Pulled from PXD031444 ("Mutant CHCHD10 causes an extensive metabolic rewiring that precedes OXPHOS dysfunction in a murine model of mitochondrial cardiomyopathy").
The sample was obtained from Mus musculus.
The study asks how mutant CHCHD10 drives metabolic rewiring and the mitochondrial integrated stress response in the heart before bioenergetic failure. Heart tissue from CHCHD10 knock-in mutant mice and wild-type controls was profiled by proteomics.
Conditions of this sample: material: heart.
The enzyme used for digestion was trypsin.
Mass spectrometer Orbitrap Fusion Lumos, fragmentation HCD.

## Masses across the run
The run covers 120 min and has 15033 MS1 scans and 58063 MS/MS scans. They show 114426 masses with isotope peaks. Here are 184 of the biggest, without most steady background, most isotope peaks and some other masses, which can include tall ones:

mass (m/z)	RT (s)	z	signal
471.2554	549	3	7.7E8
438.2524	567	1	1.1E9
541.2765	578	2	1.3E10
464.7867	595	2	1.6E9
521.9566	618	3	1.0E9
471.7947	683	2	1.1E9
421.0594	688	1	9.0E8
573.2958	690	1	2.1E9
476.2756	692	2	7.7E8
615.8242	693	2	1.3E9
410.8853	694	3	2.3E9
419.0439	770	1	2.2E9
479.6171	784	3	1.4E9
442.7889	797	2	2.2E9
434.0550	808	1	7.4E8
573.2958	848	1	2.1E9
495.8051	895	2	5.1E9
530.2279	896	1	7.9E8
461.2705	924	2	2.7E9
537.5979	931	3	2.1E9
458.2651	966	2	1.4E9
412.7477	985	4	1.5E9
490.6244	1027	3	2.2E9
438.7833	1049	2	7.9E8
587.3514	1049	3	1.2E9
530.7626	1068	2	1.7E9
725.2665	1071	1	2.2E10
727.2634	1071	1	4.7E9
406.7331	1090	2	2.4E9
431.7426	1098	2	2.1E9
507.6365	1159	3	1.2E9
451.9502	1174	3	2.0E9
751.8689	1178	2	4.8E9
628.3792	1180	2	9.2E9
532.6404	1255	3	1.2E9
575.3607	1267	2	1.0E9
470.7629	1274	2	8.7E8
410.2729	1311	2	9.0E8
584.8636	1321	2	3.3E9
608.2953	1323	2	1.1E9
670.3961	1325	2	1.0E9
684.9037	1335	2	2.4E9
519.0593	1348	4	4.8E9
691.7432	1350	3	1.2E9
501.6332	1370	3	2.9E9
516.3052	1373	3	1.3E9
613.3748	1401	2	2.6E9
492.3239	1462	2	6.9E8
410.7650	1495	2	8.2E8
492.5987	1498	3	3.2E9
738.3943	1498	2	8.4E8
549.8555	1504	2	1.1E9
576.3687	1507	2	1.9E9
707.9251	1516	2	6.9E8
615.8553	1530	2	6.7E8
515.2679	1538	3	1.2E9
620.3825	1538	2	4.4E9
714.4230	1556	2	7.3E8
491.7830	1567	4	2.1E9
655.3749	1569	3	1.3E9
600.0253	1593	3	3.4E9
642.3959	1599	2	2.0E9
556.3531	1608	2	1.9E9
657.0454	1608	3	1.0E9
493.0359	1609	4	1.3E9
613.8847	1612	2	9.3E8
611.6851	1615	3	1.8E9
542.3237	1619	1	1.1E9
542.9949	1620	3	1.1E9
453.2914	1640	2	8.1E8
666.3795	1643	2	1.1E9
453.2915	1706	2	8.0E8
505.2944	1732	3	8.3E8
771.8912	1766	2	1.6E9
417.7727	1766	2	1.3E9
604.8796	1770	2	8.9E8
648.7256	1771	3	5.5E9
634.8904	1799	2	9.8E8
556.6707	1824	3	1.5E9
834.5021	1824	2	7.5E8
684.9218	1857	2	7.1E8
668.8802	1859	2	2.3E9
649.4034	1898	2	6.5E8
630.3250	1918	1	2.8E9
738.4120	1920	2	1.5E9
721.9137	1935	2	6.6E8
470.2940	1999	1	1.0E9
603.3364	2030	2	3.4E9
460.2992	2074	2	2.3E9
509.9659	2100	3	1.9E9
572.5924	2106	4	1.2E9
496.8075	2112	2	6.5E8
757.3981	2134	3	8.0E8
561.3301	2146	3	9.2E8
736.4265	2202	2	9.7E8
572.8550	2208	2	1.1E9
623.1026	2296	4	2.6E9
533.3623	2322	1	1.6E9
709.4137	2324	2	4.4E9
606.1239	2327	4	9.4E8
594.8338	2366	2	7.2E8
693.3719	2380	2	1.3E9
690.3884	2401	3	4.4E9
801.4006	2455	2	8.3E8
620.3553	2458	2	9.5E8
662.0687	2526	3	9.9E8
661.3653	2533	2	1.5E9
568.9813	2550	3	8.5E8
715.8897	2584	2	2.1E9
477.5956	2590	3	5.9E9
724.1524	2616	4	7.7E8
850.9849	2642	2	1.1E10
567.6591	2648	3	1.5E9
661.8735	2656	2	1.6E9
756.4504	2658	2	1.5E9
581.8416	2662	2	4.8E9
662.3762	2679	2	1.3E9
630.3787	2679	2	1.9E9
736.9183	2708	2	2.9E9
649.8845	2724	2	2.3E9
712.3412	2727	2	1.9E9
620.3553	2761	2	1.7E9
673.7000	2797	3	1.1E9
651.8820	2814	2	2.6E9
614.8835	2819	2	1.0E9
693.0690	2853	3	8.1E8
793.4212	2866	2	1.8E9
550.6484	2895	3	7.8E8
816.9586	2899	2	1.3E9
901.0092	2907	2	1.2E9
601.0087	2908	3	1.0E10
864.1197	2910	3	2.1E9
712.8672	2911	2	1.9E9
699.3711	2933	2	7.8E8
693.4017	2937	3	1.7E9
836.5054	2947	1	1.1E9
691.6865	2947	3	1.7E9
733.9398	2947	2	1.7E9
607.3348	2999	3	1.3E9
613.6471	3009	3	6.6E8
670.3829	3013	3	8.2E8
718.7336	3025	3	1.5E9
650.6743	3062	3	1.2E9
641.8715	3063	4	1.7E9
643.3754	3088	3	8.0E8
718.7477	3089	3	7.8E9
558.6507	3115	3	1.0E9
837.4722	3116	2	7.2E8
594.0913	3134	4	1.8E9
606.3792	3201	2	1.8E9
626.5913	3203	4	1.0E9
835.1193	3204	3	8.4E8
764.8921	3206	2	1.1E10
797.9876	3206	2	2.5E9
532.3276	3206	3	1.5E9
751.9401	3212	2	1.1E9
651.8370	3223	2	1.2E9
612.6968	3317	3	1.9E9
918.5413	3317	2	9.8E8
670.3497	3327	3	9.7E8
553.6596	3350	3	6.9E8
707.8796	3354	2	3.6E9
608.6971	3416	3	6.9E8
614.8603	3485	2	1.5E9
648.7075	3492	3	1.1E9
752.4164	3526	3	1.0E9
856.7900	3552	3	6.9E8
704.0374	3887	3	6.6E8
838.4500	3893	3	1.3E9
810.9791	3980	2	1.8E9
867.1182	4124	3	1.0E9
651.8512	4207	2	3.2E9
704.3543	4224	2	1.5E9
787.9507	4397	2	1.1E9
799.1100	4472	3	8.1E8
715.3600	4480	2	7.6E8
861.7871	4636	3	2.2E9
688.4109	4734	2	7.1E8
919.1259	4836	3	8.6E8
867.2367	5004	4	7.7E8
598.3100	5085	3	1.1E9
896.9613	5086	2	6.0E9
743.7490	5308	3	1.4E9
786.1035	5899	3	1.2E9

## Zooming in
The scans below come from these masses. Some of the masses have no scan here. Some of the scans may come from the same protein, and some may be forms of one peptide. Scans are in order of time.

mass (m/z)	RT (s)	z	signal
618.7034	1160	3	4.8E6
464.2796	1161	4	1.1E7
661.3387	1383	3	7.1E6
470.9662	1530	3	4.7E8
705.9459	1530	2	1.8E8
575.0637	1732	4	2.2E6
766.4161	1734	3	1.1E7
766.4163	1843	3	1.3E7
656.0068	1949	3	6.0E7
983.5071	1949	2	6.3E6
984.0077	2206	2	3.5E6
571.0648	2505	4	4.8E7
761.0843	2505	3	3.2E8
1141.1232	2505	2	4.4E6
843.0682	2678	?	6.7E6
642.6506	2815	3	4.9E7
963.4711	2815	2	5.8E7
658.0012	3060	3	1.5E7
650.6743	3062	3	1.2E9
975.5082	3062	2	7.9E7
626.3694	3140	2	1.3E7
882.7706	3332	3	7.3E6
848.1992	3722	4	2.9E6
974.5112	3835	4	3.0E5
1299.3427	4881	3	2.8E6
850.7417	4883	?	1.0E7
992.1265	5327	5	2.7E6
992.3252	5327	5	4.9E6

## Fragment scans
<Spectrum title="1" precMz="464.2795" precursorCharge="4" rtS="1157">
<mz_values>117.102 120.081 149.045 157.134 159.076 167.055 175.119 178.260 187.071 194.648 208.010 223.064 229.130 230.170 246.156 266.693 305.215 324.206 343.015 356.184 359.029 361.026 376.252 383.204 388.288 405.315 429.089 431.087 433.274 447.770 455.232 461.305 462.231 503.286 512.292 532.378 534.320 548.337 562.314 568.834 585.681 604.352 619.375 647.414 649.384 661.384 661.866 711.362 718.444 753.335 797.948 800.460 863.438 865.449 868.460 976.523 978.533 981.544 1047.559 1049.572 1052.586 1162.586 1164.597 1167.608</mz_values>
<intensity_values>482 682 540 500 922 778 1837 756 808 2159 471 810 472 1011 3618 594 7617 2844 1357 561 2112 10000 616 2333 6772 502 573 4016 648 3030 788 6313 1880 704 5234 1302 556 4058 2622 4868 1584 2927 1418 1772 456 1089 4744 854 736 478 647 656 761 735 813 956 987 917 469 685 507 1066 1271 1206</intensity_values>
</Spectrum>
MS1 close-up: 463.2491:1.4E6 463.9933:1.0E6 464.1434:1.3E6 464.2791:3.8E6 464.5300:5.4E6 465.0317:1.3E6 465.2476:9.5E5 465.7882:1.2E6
Ion assignments: y1 = 175.119, y2 = 246.156, y4 = 462.231, y5++ = 447.770, y6++ = 512.292, y7++ = 568.834, y8++ = 604.352, y9++ = 661.866, y10+++ = 585.681, b2 = 532.378, b2++ = 266.693, b3++ = 324.206, b4 = 718.444, y2-NH3 = 229.130, y6-H2O++ = 503.286, internal-K(+304.21)DA = 619.375, internal-EK(+304.21)S = 649.384, intact tag = 305.215
Shortlist:
#1 VK(+304.21)DALEK(+304.21)SEAR (0.99)
From: Myosin-6 (Myh6, Q02566) (or a close relative)

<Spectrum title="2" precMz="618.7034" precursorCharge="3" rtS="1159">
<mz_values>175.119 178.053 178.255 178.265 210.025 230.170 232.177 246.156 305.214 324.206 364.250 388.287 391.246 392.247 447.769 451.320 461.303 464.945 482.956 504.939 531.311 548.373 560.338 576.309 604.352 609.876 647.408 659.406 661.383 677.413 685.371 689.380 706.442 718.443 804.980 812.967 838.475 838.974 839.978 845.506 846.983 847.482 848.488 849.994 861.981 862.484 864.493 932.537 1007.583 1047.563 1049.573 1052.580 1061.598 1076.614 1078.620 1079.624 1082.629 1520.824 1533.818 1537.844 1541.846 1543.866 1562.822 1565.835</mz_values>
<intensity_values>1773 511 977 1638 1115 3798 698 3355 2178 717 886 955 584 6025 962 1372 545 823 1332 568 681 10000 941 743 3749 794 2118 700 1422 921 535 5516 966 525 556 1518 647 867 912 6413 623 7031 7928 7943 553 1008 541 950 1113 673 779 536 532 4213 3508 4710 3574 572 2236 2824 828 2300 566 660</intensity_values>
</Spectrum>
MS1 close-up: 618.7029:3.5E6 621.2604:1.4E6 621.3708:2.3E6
Same neutral mass as scan 1, in a different charge state and at about the same time. The peaks in common include that scan's b3++, b4, y1, y2, y5++ and y8++.
Ion assignments: y1 = 175.119, y2 = 246.156, y5++ = 447.769, y8++ = 604.352, b3 = 647.408, b3++ = 324.206, b4 = 718.443, b9++ = 804.980, intact tag = 305.214
Shortlist:
#1 VK(+304.21)DALEK(+304.21)SEAR (0.60)
From: Myosin-6 (Myh6, Q02566) (or a close relative), if the peptide is right

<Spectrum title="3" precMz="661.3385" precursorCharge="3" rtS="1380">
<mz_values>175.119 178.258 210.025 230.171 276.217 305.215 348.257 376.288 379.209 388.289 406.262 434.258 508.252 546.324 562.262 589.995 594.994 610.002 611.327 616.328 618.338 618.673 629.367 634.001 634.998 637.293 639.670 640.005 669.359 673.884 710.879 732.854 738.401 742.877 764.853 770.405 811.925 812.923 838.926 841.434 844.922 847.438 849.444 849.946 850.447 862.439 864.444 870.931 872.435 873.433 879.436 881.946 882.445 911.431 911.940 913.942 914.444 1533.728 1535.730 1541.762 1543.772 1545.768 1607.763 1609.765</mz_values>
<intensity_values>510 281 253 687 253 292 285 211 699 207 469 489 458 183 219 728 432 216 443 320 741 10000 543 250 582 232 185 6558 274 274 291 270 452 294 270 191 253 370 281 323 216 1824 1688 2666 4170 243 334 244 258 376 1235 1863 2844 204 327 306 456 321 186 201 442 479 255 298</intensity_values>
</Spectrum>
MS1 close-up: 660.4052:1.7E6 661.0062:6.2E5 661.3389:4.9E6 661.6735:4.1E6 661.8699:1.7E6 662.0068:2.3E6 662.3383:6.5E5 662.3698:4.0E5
Ion assignments: y1 = 175.119, y3 = 379.209, y4 = 508.252, y5 = 637.293, b1 = 434.258, a1 = 406.262, p-CH4SO+++ = 640.005, intact tag = 305.215
Shortlist:
#1 (+304.21)-EM(+15.99)ANM(+15.99)K(+304.21)EEFGR (0.90)
From: Myosin-6 (Myh6, Q02566)

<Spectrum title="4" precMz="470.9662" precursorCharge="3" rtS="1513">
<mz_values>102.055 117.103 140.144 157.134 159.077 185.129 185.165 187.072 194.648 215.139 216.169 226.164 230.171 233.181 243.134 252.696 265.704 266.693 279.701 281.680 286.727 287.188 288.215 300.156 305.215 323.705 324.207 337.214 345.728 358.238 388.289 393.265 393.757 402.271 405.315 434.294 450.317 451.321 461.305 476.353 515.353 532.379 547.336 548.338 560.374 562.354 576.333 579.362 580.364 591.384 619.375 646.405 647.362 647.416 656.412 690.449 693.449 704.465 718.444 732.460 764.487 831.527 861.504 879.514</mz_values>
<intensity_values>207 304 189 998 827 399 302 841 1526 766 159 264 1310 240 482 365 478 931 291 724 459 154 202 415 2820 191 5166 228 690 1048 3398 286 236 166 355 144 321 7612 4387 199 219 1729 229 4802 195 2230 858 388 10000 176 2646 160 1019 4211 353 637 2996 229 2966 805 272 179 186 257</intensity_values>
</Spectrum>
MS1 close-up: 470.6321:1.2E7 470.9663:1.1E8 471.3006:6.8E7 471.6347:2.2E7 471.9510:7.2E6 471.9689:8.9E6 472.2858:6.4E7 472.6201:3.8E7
Relative to scan 1, this peptide measures about 443.21 Da lighter. Recurring here: scan 1's b2, b2++, b3++ and b4. Moved by the same mass, divided by the ion's charge: scan 1's y5++ to 226.164 (y1++ here).
Ion assignments: y1 = 451.321, y1++ = 226.164, y2 = 580.364, y3 = 693.449, y4 = 764.487, y5 = 879.514, y6++ = 656.412, b2 = 532.379, b2++ = 266.693, b3++ = 324.207, b4 = 718.444, b5 = 831.527, y1-NH3 = 434.294, y2-H2O = 562.354, y2-H2O++ = 281.680, y5-H2O = 861.504, b2-NH3 = 515.353, a4 = 690.449, internal-AL-CO = 157.134, internal-DA-CO = 159.077, internal-AL = 185.129, internal-DA = 187.072, internal-LE-CO = 215.139, internal-LE = 243.134, internal-DAL = 300.156, internal-K(+304.21)D = 548.338, internal-K(+304.21)DA = 619.375, internal-K(+304.21)DAL = 732.460, Imm-E = 102.055, intact tag = 305.215
Shortlist:
#1 VK(+304.21)DALEK(+304.21) (0.99)
From: Myosin-6 (Myh6, Q02566) (or a close relative)

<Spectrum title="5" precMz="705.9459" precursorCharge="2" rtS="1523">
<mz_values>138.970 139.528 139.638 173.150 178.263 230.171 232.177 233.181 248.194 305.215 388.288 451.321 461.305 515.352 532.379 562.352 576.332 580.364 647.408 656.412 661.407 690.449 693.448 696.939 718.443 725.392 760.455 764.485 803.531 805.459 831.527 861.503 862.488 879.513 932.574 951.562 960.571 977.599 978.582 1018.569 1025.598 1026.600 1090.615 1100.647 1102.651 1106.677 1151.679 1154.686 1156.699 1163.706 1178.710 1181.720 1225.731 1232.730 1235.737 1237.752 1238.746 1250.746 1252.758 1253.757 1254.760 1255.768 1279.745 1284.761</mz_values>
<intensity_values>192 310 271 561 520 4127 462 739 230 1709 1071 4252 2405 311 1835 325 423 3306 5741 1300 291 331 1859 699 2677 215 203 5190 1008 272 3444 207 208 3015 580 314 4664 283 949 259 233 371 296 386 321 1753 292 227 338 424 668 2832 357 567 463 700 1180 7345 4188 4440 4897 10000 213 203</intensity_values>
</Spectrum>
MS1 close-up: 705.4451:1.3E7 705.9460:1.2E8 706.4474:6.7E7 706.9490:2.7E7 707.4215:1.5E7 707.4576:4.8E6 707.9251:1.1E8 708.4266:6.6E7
Same neutral mass as scan 4, at another charge and at about the same time. The peaks in common include scan 4's b4, b5, y1, y2, y3, y4, y5 and y6++.
Ion assignments: y1 = 451.321, y2 = 580.364, y3 = 693.448, y4 = 764.485, y5 = 879.513, y6++ = 656.412, b2 = 532.379, b3 = 647.408, b4 = 718.443, b5 = 831.527, b6 = 960.571, y2-H2O = 562.352, y5-H2O = 861.503, y5-NH3 = 862.488, b2-NH3 = 515.352, a4 = 690.449, a5 = 803.531, a6 = 932.574, p-H2O++ = 696.939, intact tag = 305.215
Shortlist:
#1 VK(+304.21)DALEK(+304.21) (0.99)
From: Myosin-6 (Myh6, Q02566) (or a close relative)

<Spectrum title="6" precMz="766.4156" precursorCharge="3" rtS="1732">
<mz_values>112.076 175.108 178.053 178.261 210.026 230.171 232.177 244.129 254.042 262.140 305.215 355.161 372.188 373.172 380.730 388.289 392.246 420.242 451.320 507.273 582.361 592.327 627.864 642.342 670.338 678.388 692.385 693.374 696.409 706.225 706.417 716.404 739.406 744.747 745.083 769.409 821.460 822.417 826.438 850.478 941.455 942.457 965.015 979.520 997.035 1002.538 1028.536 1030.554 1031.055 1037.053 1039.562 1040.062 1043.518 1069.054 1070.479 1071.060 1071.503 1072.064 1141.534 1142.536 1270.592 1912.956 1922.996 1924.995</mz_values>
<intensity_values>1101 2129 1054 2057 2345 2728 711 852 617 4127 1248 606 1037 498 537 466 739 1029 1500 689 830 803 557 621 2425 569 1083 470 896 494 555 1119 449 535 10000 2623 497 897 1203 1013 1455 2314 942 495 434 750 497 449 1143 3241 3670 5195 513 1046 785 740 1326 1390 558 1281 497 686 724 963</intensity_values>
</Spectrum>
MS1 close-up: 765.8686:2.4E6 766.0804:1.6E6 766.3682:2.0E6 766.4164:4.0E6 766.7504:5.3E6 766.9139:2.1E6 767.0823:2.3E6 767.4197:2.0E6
Ion assignments: y1 = 451.320, y2 = 582.361, y3 = 696.409, y6 = 1043.518, b1 = 392.246, b3 = 592.327, b4 = 693.374, b5 = 822.417, b6++ = 627.864, b7++ = 692.385, y5-CH4SO = 850.478, y6-CH4SO = 979.520, p-CH4SO+++ = 745.083, intact tag = 305.215
Shortlist:
#1 (+304.21)-SAETEK(+304.21)EM(+15.99)ANMK(+304.21) (0.90)
From: Myosin-6 (Myh6, Q02566) (or a close relative)

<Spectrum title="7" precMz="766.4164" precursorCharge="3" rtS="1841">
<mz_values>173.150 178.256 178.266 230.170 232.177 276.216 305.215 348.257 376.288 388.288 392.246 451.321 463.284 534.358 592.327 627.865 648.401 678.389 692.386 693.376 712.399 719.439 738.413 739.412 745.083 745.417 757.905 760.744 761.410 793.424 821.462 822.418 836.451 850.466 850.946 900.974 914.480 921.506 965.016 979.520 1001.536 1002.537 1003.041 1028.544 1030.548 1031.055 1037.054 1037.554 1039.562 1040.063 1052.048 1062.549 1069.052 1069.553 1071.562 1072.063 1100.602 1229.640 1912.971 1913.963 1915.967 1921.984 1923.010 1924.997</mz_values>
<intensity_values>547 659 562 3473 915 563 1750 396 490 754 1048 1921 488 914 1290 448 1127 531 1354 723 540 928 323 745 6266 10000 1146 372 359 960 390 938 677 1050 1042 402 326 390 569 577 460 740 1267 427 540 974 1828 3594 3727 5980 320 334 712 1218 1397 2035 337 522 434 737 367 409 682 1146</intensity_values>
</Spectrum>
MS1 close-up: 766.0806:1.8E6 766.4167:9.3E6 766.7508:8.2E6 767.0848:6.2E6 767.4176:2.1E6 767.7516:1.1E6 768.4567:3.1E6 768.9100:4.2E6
The same precursor as scan 6, but 2 min later. A modification may sit on another residue here, which would move the fragments between the two sites. Recurring here: scan 6's b1, b3, b4, b5, b6++, b7++ and y1.
Ion assignments: y1 = 451.321, y3 = 712.399, y5 = 914.480, y7++ = 738.413, b1 = 392.246, b2 = 463.284, b3 = 592.327, b4 = 693.376, b5 = 822.418, b6++ = 627.865, b7++ = 692.386, b8++ = 757.905, b9++ = 793.424, y2-CH4SO = 534.358, y3-CH4SO = 648.401, y4-CH4SO = 719.439, y6-CH4SO = 979.520, p-CH4SO+++ = 745.083, p-NH3+++ = 760.744, intact tag = 305.215, p-CH4SO+++ isotope = 745.417
Shortlist:
#1 (+304.21)-SAETEK(+304.21)EMANM(+15.99)K(+304.21) (0.99)
From: Myosin-6 (Myh6, Q02566) (or a close relative)

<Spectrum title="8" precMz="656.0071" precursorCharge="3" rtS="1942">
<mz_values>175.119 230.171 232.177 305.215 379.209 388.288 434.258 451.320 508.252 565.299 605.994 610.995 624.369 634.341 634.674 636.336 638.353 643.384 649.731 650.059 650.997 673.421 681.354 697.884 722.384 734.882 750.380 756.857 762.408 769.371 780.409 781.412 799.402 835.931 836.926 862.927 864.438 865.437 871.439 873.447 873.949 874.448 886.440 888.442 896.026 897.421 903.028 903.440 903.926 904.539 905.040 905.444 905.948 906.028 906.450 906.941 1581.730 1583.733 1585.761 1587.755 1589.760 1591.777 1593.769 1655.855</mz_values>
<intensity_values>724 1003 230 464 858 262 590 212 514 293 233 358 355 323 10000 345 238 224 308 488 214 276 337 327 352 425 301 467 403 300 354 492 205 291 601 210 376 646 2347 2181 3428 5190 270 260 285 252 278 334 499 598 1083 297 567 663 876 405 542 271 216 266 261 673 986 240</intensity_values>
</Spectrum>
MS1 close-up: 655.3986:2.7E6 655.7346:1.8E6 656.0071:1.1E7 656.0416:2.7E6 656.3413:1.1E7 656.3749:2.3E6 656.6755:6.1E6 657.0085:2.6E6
Compared with scan 3, this peptide measures about 15.99 Da lighter. Recurring here: scan 3's b1, y1, y3 and y4.
Ion assignments: y1 = 175.119, y3 = 379.209, y4 = 508.252, b1 = 434.258, b2 = 565.299, b3 = 636.336, b4 = 750.380, b5 = 897.421, a4 = 722.384, p-CH4SO+++ = 634.674, intact tag = 305.215
Shortlist:
#1 (+304.21)-EMANM(+15.99)K(+304.21)EEFGR (0.90)
From: Myosin-6 (Myh6, Q02566)

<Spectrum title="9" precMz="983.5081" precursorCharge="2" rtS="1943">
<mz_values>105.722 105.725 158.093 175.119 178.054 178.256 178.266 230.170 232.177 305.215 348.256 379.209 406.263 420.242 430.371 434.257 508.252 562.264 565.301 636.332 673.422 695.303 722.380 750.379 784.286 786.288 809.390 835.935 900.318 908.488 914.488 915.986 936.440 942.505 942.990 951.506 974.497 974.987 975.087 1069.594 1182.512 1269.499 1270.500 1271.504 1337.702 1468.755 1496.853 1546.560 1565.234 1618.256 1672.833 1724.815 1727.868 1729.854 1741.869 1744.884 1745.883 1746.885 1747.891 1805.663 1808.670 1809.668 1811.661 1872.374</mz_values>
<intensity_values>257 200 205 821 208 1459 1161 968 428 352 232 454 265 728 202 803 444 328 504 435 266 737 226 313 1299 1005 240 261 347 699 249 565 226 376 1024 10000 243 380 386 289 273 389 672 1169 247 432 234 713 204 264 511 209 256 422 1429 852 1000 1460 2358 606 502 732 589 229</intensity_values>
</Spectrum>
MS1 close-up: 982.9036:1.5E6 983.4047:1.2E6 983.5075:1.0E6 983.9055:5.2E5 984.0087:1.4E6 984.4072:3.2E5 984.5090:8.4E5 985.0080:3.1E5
Same neutral mass as scan 8, in a different charge state and at about the same time. The peaks in common include scan 8's b1, b2, b3, b4, y1, y3 and y4.
Ion assignments: y1 = 175.119, y3 = 379.209, y4 = 508.252, y6 = 1069.594, b1 = 434.257, b2 = 565.301, b3 = 636.332, b4 = 750.379, y1-NH3 = 158.093, y10-CH4SO = 1468.755, a1 = 406.263, a4 = 722.380, p-CH4SO++ = 951.506, p-H2O++ = 974.497, p-NH3++ = 974.987, intact tag = 305.215
Shortlist:
#1 (+304.21)-EMANM(+15.99)K(+304.21)EEFGR (0.90)
From: Myosin-6 (Myh6, Q02566)

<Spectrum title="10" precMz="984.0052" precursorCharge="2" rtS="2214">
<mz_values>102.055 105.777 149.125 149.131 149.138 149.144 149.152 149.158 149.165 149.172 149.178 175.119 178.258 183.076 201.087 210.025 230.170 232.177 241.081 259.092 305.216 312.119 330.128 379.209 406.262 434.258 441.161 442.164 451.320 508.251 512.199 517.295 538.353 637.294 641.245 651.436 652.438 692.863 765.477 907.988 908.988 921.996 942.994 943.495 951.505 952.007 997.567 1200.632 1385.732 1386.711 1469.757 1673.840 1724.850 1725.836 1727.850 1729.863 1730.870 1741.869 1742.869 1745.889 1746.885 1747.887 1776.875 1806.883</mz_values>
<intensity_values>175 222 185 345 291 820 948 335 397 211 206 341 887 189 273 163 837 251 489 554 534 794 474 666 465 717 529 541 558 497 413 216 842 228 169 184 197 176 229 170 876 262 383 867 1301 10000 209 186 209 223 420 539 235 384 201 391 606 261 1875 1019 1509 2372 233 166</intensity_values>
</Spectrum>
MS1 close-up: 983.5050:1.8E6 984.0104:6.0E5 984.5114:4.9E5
Ion assignments: y1 = 175.119, y3 = 379.209, y4 = 508.251, y5 = 637.294, y7 = 1200.632, b1 = 434.258, b2-CH4SO = 517.295, a1 = 406.262, p-CH4SO++ = 951.505, Imm-E = 102.055, intact tag = 305.216, p-CH4SO++ isotope = 952.007
Shortlist:
#1 (+304.21)-EM(+15.99)ANMK(+304.21)EEFGR selected as M+1 (0.90)
From: Myosin-6 (Myh6, Q02566)

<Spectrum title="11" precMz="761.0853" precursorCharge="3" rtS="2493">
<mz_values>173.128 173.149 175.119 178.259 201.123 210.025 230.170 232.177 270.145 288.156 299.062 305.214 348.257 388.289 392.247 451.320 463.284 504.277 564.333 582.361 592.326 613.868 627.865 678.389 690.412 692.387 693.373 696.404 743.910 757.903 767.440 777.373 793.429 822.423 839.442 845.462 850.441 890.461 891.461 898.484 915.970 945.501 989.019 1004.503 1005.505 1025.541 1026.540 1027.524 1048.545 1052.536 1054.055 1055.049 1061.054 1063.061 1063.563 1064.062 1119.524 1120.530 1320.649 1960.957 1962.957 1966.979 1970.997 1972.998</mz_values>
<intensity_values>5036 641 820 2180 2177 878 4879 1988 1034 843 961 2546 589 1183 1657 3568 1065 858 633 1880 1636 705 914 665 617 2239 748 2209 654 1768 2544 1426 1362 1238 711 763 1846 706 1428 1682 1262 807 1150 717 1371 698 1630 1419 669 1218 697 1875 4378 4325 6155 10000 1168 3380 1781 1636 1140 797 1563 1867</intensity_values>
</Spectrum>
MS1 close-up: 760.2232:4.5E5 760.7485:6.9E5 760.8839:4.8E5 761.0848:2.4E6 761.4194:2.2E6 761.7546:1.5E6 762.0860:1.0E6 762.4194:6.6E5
Relative to scan 6, this peptide measures about 15.99 Da lighter. The peaks in common include that scan's b3, b4, b5, b6++, b7++, y1, y2 and y3. Moved by the same mass: that scan's y6 to 1027.524.
Ion assignments: y1 = 451.320, y2 = 582.361, y3 = 696.404, y4 = 767.440, y5 = 898.484, y6 = 1027.524, y9++ = 845.462, y11++ = 945.501, b1 = 392.247, b2 = 463.284, b3 = 592.326, b4 = 693.373, b5 = 822.423, b6++ = 627.865, b7++ = 692.387, b8++ = 757.903, b9++ = 793.429, b10++ = 850.441, b11++ = 915.970, y3-H2O = 678.389, a3 = 564.333, intact tag = 305.214
Shortlist:
#1 (+304.21)-SAETEK(+304.21)EMANMK(+304.21) (0.99)
From: Myosin-6 (Myh6, Q02566) (or a close relative)

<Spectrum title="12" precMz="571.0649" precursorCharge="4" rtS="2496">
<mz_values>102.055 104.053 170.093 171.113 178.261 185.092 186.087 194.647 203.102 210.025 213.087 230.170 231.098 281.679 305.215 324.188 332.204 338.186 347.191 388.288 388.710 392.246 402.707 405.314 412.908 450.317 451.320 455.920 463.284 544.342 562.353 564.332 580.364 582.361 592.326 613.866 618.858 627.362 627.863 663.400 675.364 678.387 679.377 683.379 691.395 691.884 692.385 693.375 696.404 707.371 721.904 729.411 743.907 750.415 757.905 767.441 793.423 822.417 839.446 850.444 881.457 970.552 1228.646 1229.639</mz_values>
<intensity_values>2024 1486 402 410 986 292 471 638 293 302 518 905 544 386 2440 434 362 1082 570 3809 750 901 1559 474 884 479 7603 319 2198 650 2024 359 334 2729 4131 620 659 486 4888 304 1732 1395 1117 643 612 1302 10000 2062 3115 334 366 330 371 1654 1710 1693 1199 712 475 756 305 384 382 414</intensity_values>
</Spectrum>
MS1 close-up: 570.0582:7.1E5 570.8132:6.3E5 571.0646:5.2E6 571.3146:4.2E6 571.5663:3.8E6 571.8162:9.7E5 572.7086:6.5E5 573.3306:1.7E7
Same neutral mass as scan 11, at another charge and at about the same time. Shared peaks include that scan's b7++, b8++, b9++, b10++, y1, y2, y3 and y4.
Ion assignments: y1 = 451.320, y2 = 582.361, y3 = 696.404, y4 = 767.441, b1 = 392.246, b2 = 463.284, b3 = 592.326, b4 = 693.375, b5 = 822.417, b6++ = 627.863, b7++ = 692.385, b8++ = 757.905, b9++ = 793.423, b10++ = 850.444, y3-NH3 = 679.377, y4-NH3 = 750.415, y5-NH3 = 881.457, y7-NH3++ = 721.904, b4-H2O = 675.364, b6-H2O++ = 618.858, b7-H2O++ = 683.379, a3 = 564.332, internal-AN = 186.087, internal-ET-CO = 203.102, internal-ET-H2O = 213.087, internal-ET = 231.098, internal-EK(+304.21)-H2O = 544.342, internal-EK(+304.21) = 562.353, internal-TEK(+304.21) = 663.400, internal-EK(+304.21)E = 691.395, Imm-E = 102.055, Imm-M = 104.053, intact tag = 305.215
Shortlist:
#1 (+304.21)-SAETEK(+304.21)EMANMK(+304.21) (0.99)
From: Myosin-6 (Myh6, Q02566) (or a close relative)

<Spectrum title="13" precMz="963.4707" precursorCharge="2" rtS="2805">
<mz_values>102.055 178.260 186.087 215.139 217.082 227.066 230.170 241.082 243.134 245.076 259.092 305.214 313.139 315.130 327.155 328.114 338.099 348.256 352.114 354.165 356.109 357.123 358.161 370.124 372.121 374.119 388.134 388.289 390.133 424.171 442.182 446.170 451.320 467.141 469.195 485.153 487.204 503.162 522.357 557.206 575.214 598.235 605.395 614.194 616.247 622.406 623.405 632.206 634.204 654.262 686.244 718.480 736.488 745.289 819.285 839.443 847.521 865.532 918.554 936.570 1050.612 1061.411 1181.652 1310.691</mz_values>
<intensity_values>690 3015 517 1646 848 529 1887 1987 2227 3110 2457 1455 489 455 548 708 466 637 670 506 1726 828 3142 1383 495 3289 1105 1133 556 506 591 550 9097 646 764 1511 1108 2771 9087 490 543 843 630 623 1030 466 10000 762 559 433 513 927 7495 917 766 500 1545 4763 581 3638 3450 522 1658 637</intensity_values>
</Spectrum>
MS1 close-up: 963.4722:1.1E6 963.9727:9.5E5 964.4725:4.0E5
Ion assignments: y1 = 451.320, y2 = 522.357, y3 = 623.405, y4 = 736.488, y5 = 865.532, y6 = 936.570, y7 = 1050.612, y8 = 1181.652, y9 = 1310.691, b2 = 243.134, b3 = 358.161, b4 = 487.204, b5 = 616.247, b6 = 745.289, b9 = 1061.411, y3-H2O = 605.395, y4-H2O = 718.480, y5-H2O = 847.521, y6-H2O = 918.554, b4-H2O = 469.195, b5-H2O = 598.235, a2 = 215.139, internal-NA = 186.087, internal-ED-CO = 217.082, internal-ED-H2O = 227.066, internal-EE-H2O = 241.082, internal-ED = 245.076, internal-EE = 259.092, internal-NAE = 315.130, internal-EDE-H2O = 356.109, internal-EEE-H2O = 370.124, internal-EEM-H2O = 372.121, internal-EDE = 374.119, internal-EEE = 388.134, internal-EEM = 390.133, internal-EMNA = 446.170, internal-EDEE = 503.162, Imm-E = 102.055, intact tag = 305.214
Shortlist:
#1 LEDEEEMNAELTAK(+304.21) (0.99)
From: Myosin-6 (Myh6, Q02566) (or a close relative)

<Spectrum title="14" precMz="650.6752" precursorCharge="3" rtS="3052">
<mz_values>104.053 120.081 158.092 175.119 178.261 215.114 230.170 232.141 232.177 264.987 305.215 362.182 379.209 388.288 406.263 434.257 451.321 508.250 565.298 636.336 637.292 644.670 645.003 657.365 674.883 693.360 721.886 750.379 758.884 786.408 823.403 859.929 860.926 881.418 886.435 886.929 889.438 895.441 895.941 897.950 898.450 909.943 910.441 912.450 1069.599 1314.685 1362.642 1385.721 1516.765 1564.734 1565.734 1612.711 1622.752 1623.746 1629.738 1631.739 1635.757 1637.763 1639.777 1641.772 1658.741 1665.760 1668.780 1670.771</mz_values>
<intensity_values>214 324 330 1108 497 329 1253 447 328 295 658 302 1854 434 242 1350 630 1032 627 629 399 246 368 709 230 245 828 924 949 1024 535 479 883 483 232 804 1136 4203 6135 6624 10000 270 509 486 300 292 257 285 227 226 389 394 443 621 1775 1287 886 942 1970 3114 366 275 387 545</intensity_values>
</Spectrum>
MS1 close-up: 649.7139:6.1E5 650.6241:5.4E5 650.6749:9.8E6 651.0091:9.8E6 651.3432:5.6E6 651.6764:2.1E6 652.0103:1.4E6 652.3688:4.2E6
Compared with scan 8, the neutral mass is about 16.00 Da lighter. Recurring here: scan 8's b1, b2, b3, b4, y1, y3 and y4. Moved by the same mass: that scan's b5 to 881.418.
Ion assignments: y1 = 175.119, y2 = 232.141, y3 = 379.209, y4 = 508.250, y5 = 637.292, y6 = 1069.599, y8 = 1314.685, y9 = 1385.721, y9++ = 693.360, y10 = 1516.765, y10++ = 758.884, b1 = 434.257, b2 = 565.298, b3 = 636.336, b4 = 750.379, b5 = 881.418, b6++ = 657.365, b7++ = 721.886, b8++ = 786.408, y1-NH3 = 158.092, y2-NH3 = 215.114, y3-NH3 = 362.182, a1 = 406.263, p-H2O+++ = 644.670, p-NH3+++ = 645.003, Imm-M = 104.053, Imm-F = 120.081, intact tag = 305.215
Shortlist:
#1 (+304.21)-EMANMK(+304.21)EEFGR (0.99)
From: Myosin-6 (Myh6, Q02566)

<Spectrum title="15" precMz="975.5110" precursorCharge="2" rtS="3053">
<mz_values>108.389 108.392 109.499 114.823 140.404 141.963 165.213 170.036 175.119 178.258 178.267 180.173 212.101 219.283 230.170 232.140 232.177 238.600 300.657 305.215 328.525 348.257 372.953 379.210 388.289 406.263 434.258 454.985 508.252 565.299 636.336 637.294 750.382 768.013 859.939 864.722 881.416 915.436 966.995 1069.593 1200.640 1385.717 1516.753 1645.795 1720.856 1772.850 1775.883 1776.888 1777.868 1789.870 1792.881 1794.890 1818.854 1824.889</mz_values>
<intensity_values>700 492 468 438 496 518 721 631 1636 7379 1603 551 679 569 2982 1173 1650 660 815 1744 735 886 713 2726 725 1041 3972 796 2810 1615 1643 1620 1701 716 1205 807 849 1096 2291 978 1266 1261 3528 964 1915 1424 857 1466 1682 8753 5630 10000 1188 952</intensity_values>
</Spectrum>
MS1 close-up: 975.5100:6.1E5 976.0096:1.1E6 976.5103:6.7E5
The same neutral mass as scan 14, in a different charge state and at about the same time. Recurring here: that scan's y1, y2, y3, y4, y5, y6, y9 and y10.
Ion assignments: y1 = 175.119, y2 = 232.140, y3 = 379.210, y4 = 508.252, y5 = 637.294, y6 = 1069.593, y7 = 1200.640, y9 = 1385.717, y10 = 1516.753, b1 = 434.258, b2 = 565.299, b3 = 636.336, b4 = 750.382, b5 = 881.416, b9++ = 859.939, b10 = 1775.883, a1 = 406.263, p-NH3++ = 966.995, intact tag = 305.215, b10 isotope = 1776.888
Shortlist:
#1 (+304.21)-EMANMK(+304.21)EEFGR (0.99)
From: Myosin-6 (Myh6, Q02566)

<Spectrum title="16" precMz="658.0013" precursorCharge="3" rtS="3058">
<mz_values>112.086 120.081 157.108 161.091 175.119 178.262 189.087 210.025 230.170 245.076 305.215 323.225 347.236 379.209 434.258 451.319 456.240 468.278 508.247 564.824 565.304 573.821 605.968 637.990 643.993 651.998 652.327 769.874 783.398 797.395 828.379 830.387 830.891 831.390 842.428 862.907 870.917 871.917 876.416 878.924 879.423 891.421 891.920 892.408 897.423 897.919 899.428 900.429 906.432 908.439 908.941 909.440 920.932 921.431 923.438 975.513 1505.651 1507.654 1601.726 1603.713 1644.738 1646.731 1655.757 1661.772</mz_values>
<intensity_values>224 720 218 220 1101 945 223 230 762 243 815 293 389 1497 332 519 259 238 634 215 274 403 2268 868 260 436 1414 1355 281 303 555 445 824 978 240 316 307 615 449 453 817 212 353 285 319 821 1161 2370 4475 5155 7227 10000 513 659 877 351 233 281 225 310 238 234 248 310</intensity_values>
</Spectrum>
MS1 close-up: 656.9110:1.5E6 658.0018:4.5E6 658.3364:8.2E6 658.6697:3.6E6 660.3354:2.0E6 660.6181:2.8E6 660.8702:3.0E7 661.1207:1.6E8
Ion assignments: y1 = 175.119, y3 = 379.209, y4 = 508.247, y10++ = 769.874, b1 = 434.258, b2 = 565.304, b8++ = 797.395, b9++ = 870.917, b10++ = 899.428, y1-H2O = 157.108, p-H2O+++ = 651.998, p-NH3+++ = 652.327, Imm-R-NH3 = 112.086, Imm-F = 120.081, intact tag = 305.215
Shortlist:
#1 (+304.21)-EMANMK(+304.21)EEFGR and a sodium ion in place of a proton (+21.982 Da), position not fixed by the fragments (0.45)
From: Myosin-6 (Myh6, Q02566), if the peptide is right

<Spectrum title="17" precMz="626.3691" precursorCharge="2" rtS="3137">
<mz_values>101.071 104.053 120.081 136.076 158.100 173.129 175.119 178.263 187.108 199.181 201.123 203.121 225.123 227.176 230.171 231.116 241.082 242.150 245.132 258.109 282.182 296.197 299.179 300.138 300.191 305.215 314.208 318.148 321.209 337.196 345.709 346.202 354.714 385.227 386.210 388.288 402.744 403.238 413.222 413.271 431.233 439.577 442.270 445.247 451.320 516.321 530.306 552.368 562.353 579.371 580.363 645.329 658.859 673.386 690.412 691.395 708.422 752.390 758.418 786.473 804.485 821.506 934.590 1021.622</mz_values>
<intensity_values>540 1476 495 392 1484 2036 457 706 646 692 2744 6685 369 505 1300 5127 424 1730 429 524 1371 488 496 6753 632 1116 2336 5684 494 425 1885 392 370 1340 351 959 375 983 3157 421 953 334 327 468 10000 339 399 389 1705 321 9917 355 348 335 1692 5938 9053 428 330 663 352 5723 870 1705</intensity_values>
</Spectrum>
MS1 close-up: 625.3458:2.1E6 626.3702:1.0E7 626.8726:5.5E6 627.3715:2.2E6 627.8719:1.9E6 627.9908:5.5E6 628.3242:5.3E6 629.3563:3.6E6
Ion assignments: y1 = 451.320, y2 = 580.363, y3 = 708.422, y4 = 821.506, y5 = 934.590, y6 = 1021.622, b2 = 231.116, b3 = 318.148, b4 = 431.233, y2-H2O = 562.353, y3-H2O = 690.412, y3-NH3 = 691.395, y4-NH3 = 804.485, y4-NH3++ = 402.744, b3-H2O = 300.138, b4-H2O = 413.222, a2 = 203.121, a4 = 403.238, internal-SL-CO = 173.129, internal-VS = 187.108, internal-LL-CO = 199.181, internal-SL = 201.123, internal-LL = 227.176, internal-LQ = 242.150, internal-QE = 258.109, internal-VSL-H2O = 282.182, internal-SLL-H2O = 296.197, internal-VSL = 300.191, internal-SLL = 314.208, Imm-Q = 101.071, Imm-M = 104.053, intact tag = 305.215
Shortlist:
#1 MVSLLQEK(+304.21) (0.99)
From: Myosin-6 (Myh6, Q02566) (or a close relative)

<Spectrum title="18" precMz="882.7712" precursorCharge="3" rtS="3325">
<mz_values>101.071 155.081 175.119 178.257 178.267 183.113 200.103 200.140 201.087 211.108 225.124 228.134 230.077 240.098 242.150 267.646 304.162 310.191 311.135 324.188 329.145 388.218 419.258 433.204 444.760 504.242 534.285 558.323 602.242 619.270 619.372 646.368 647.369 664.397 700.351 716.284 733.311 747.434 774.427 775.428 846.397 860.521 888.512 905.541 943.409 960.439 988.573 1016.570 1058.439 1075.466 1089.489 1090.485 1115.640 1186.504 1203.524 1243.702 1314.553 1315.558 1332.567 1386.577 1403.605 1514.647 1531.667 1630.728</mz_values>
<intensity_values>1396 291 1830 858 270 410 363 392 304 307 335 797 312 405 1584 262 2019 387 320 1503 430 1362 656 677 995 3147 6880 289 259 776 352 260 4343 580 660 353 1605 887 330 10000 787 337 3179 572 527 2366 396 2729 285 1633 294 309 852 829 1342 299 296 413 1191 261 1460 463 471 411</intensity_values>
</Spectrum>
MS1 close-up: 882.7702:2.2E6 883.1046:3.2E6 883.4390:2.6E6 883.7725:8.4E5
Ion assignments: y1 = 175.119, y2 = 304.162, y3 = 433.204, y4 = 504.242, y5 = 619.270, y6 = 733.311, y7 = 846.397, y8 = 960.439, y9 = 1075.466, y10 = 1203.524, y11 = 1332.567, y12 = 1403.605, y13 = 1531.667, y14 = 1630.728, b1 = 419.258, b2 = 534.285, b3 = 647.369, b4 = 775.428, b5 = 888.512, b6 = 1016.570, b7 = 1115.640, b8 = 1243.702, y5-NH3 = 602.242, y6-NH3 = 716.284, y8-NH3 = 943.409, y9-NH3 = 1058.439, y10-NH3 = 1186.504, y11-H2O = 1314.553, y12-NH3 = 1386.577, y13-NH3 = 1514.647, a3 = 619.372, a4 = 747.434, a5 = 860.521, a6 = 988.573, internal-QA = 200.103, internal-QV-CO = 200.140, internal-AE = 201.087, internal-QV = 228.134, internal-DN = 230.077, internal-LQ = 242.150, internal-QAE-H2O = 311.135, internal-QAE = 329.145, Imm-Q = 101.071, y11-H2O isotope = 1315.558
Shortlist:
#1 (+304.21)-NDLQLQVQAEQDNLNDAEER (0.99)
From: Myosin-6 (Myh6, Q02566)

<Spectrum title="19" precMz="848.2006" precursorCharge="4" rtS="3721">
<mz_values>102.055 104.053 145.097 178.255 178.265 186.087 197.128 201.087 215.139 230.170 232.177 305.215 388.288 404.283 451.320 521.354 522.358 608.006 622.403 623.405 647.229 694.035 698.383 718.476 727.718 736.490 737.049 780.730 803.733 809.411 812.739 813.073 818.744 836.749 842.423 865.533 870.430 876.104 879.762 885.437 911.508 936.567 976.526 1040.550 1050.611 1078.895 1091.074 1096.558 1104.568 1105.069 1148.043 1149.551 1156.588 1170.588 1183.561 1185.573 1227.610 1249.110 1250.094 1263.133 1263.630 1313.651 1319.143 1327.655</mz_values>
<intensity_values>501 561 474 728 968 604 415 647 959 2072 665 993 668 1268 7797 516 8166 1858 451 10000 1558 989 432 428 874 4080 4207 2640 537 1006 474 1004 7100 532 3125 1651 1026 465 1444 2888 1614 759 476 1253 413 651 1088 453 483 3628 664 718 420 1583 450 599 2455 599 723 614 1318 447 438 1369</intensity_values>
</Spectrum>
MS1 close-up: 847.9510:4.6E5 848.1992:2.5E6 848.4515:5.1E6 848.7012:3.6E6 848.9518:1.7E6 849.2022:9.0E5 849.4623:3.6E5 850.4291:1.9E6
Ion assignments: y1 = 451.320, y2 = 522.358, y3 = 623.405, y4 = 736.490, y5 = 865.533, y6 = 936.567, y7 = 1050.611, b1 = 404.283, b10++ = 911.508, b10+++ = 608.006, b12++ = 1040.550, b12+++ = 694.035, b13++ = 1105.069, b13+++ = 737.049, b14++ = 1170.588, b14+++ = 780.730, b15++ = 1227.610, b15+++ = 818.744, b16++ = 1263.133, b16+++ = 842.423, b17++ = 1327.655, b17+++ = 885.437, y4-H2O = 718.476, b13-NH3++ = 1096.558, b17-NH3++ = 1319.143, internal-NA = 186.087, internal-LT-H2O = 197.128, internal-AE = 201.087, internal-LT = 215.139, Imm-E = 102.055, Imm-M = 104.053, intact tag = 305.215, b16++ isotope = 1263.630
Shortlist:
#1 (+304.21)-VK(+304.21)EMTERLED(-18.01)EEEMNAELTAK(+304.21) (0.25)
#2 (+304.21)-VK(+304.21)EMTERLE(-18.01)DEEEMNAELTAK(+304.21) (0.15)
#3 (+304.21)-VK(+304.21)E(-18.01)MTERLEDEEEMNAELTAK(+304.21) (0.15)
#4 (+304.21)-VK(+304.21)EMTE(-18.01)RLEDEEEMNAELTAK(+304.21) (0.15)
These differ only in where the modification sits.
From: Myosin-6 (Myh6, Q02566) (or a close relative), if the peptide is right

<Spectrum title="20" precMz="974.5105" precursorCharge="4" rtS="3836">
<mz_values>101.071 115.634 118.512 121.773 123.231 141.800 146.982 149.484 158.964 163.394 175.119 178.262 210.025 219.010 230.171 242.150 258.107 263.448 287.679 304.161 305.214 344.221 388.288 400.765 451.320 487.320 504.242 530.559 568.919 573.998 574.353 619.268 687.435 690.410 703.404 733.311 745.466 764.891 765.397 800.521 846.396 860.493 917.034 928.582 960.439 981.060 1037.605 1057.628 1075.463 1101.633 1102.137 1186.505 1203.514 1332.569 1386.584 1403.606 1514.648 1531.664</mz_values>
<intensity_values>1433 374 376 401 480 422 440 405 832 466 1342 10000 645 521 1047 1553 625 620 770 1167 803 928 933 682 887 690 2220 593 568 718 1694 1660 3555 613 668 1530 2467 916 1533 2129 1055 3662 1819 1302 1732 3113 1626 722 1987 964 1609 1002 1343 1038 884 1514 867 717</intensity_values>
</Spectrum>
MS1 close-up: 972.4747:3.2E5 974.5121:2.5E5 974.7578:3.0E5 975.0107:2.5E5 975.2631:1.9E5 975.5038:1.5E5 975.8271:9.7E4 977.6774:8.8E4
Against scan 18, this peptide measures about 1248.72 Da heavier. Shared peaks include that scan's y6, y7, y8, y9, y10, y11, y12 and y13.
Ion assignments: y1 = 175.119, y2 = 304.161, y4 = 504.242, y5 = 619.268, y6 = 733.311, y7 = 846.396, y8 = 960.439, y9 = 1075.463, y10 = 1203.514, y11 = 1332.569, y12 = 1403.606, y13 = 1531.664, y10-NH3 = 1186.505, y12-NH3 = 1386.584, y13-NH3 = 1514.648, b2-CH4SO = 487.320, b3-CH4SO = 574.353, b4-CH4SO = 687.435, b5-CH4SO = 800.521, b6-CH4SO = 928.582, b7-CH4SO = 1057.628, internal-QEK(+304.21) = 690.410, Imm-Q = 101.071, intact tag = 305.214
Shortlist:
#1 (+304.21)-M(+15.99)VSLLQEK(+304.21)NDLQLQVQAEQDNLNDAEER (0.90)
From: Myosin-6 (Myh6, Q02566)

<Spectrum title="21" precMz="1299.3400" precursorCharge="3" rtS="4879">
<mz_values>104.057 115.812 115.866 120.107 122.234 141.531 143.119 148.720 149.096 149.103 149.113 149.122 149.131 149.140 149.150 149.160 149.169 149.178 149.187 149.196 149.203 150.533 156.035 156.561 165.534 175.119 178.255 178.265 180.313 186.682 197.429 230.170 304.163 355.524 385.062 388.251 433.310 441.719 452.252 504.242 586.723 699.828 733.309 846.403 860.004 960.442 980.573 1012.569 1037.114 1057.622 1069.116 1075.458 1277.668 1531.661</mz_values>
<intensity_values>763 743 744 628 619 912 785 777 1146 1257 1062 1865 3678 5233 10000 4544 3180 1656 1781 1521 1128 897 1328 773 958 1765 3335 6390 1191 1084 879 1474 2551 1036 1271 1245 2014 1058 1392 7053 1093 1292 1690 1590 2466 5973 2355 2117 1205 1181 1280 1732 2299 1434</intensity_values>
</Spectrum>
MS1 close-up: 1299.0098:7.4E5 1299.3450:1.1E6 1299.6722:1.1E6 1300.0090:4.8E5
Ion assignments: y1 = 175.119, y2 = 304.163, y4 = 504.242, y6 = 733.309, y7 = 846.403, y8 = 960.442, y9 = 1075.458, y13 = 1531.661, b1 = 452.252, b12++ = 1012.569, b13++ = 1069.116, b7-CH4SO = 1057.622, p-CH4SO+++ = 1277.668
Shortlist:
#1 (+304.21)-M(+15.99)VSLLQEK(+304.21)NDLQLQVQAEQDNLNDAEER selected as M+1 (0.90)
From: Myosin-6 (Myh6, Q02566)

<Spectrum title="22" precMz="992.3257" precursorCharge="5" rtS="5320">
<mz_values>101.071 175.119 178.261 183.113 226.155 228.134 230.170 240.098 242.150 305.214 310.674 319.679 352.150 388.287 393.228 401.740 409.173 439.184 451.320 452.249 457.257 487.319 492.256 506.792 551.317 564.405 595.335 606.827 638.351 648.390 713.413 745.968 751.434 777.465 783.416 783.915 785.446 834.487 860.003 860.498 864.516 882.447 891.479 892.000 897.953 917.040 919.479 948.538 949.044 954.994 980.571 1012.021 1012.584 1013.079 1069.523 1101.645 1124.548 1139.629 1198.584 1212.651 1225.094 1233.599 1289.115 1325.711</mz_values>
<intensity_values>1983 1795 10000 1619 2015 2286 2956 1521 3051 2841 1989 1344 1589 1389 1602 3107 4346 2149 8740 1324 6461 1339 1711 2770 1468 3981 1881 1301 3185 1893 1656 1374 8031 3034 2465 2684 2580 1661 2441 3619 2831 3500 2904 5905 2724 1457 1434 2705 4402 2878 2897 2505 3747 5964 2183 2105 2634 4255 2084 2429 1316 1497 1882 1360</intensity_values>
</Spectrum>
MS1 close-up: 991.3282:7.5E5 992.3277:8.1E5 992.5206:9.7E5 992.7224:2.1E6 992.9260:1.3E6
Ion assignments: y1 = 451.320, y2 = 564.405, y10++ = 783.416, y12++ = 897.953, y15++ = 1069.523, y18++ = 1233.599, b1 = 452.249, b2 = 551.317, b3 = 638.351, b4 = 751.434, b5 = 864.516, b8++ = 777.465, b9++ = 834.487, b10++ = 892.000, b11++ = 948.538, y16-H2O++ = 1124.548, y19-NH3++ = 1289.115, b2-CH4SO = 487.319, Imm-Q = 101.071, intact tag = 305.214, y10++ isotope = 783.915, b11++ isotope = 949.044
Shortlist:
#1 (+304.21)-M(+15.99)VSLLQEK(+304.21)NDLQLQVQAEQDN(+0.98)LNDAEERC(+57.02)DQLIK(+304.21) (0.55)
#2 (+304.21)-M(+15.99)VSLLQEK(+304.21)NDLQLQVQAEQDNLNDAEERC(+57.02)DQLIK(+304.21) selected as M+1 (0.15)
#3 (+304.21)-M(+15.99)VSLLQEK(+304.21)NDLQLQVQAEQDNLN(+0.98)DAEERC(+57.02)DQLIK(+304.21) (0.15)
From: Myosin-6 (Myh6, Q02566), if the peptide is right

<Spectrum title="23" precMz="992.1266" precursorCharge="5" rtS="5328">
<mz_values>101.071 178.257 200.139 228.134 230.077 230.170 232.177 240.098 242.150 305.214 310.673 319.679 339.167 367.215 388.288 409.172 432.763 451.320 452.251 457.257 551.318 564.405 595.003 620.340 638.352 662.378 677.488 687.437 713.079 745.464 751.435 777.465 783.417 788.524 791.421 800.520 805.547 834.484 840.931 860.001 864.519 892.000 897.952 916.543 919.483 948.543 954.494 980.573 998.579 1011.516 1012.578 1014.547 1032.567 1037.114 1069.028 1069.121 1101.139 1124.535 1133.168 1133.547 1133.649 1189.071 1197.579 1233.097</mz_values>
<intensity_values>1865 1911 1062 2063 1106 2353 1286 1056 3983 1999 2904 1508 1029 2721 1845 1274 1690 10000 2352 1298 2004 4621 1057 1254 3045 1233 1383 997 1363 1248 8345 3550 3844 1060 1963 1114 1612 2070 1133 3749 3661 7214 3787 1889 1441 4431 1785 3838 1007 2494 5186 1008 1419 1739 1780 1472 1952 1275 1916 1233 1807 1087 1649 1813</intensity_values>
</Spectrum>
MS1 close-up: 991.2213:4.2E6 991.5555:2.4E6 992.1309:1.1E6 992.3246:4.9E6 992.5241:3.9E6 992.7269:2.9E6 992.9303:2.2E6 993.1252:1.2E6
Ion assignments: y1 = 451.320, y2 = 564.405, y3 = 677.488, y4 = 805.547, y10++ = 783.417, y11++ = 840.931, y12++ = 897.952, y13++ = 954.494, y14++ = 1011.516, y15++ = 1069.028, y17++ = 1197.579, y18++ = 1233.097, b1 = 452.251, b2 = 551.318, b3 = 638.352, b4 = 751.435, b5 = 864.519, b8++ = 777.465, b9++ = 834.484, b10++ = 892.000, b11++ = 948.543, b12++ = 1012.578, b13++ = 1069.121, y4-NH3 = 788.524, y16-NH3++ = 1124.535, y17-NH3++ = 1189.071, b3-H2O = 620.340, b4-CH4SO = 687.437, b5-CH4SO = 800.520, internal-QV-CO = 200.139, internal-QV = 228.134, internal-ND = 230.077, internal-LQ = 242.150, internal-K(+304.21)ND = 662.378, internal-EK(+304.21)ND = 791.421, Imm-Q = 101.071, intact tag = 305.214
Shortlist:
#1 (+304.21)-M(+15.99)VSLLQEK(+304.21)NDLQLQVQAEQDNLNDAEERC(+57.02)DQLIK(+304.21) (0.99)
From: Myosin-6 (Myh6, Q02566)

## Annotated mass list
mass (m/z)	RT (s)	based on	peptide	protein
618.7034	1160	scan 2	VK(+304.21)DALEK(+304.21)SEAR (uncertain)	Myh6 (or a close relative), if the peptide is right
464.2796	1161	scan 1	VK(+304.21)DALEK(+304.21)SEAR	Myh6 (or a close relative)
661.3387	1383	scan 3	(+304.21)-EM(+15.99)ANM(+15.99)K(+304.21)EEFGR	Myh6
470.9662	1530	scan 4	VK(+304.21)DALEK(+304.21)	Myh6 (or a close relative)
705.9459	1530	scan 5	VK(+304.21)DALEK(+304.21)	Myh6 (or a close relative)
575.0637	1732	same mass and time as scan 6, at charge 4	(+304.21)-SAETEK(+304.21)EM(+15.99)ANMK(+304.21)	Myh6 (or a close relative)
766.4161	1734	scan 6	(+304.21)-SAETEK(+304.21)EM(+15.99)ANMK(+304.21)	Myh6 (or a close relative)
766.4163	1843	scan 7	(+304.21)-SAETEK(+304.21)EMANM(+15.99)K(+304.21)	Myh6 (or a close relative)
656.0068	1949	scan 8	(+304.21)-EMANM(+15.99)K(+304.21)EEFGR	Myh6
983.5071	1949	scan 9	(+304.21)-EMANM(+15.99)K(+304.21)EEFGR	Myh6
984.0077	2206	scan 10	(+304.21)-EM(+15.99)ANMK(+304.21)EEFGR selected as M+1	Myh6
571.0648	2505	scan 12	(+304.21)-SAETEK(+304.21)EMANMK(+304.21)	Myh6 (or a close relative)
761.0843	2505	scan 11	(+304.21)-SAETEK(+304.21)EMANMK(+304.21)	Myh6 (or a close relative)
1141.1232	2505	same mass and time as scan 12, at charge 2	(+304.21)-SAETEK(+304.21)EMANMK(+304.21)	Myh6 (or a close relative)
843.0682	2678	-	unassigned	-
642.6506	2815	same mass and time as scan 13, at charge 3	LEDEEEMNAELTAK(+304.21)	Myh6 (or a close relative)
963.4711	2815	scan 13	LEDEEEMNAELTAK(+304.21)	Myh6 (or a close relative)
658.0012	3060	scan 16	(+304.21)-EMANMK(+304.21)EEFGR with a sodium ion in place of a proton (+21.982 Da) (unlocalised) (only a guess)	Myh6, if the peptide is right
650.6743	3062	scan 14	(+304.21)-EMANMK(+304.21)EEFGR	Myh6
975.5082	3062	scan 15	(+304.21)-EMANMK(+304.21)EEFGR	Myh6
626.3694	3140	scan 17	MVSLLQEK(+304.21)	Myh6 (or a close relative)
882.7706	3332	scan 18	(+304.21)-NDLQLQVQAEQDNLNDAEER	Myh6
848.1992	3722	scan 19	(+304.21)-VK(+304.21)EMTERLED(-18.01)EEEMNAELTAK(+304.21) (only a guess)	Myh6 (or a close relative), if the peptide is right
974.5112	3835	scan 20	(+304.21)-M(+15.99)VSLLQEK(+304.21)NDLQLQVQAEQDNLNDAEER	Myh6
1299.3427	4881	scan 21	(+304.21)-M(+15.99)VSLLQEK(+304.21)NDLQLQVQAEQDNLNDAEER selected as M+1	Myh6
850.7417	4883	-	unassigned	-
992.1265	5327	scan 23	(+304.21)-M(+15.99)VSLLQEK(+304.21)NDLQLQVQAEQDNLNDAEERC(+57.02)DQLIK(+304.21)	Myh6
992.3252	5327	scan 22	(+304.21)-M(+15.99)VSLLQEK(+304.21)NDLQLQVQAEQDN(+0.98)LNDAEERC(+57.02)DQLIK(+304.21) (uncertain)	Myh6, if the peptide is right

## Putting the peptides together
- Scans 1, 3, 4, 5, 6, 7, 8, 9, 10, 11, 12, 13, 14, 15, 17, 18, 20, 21 and 23: 9 peptides of Myosin-6 (Myh6, Q02566). These scans cover residues 844-871, 879-912 and 928-941 of its 1938 residues. 5 of the peptides could also come from a close relative. Scans 2, 16, 19 and 22 may belong here too.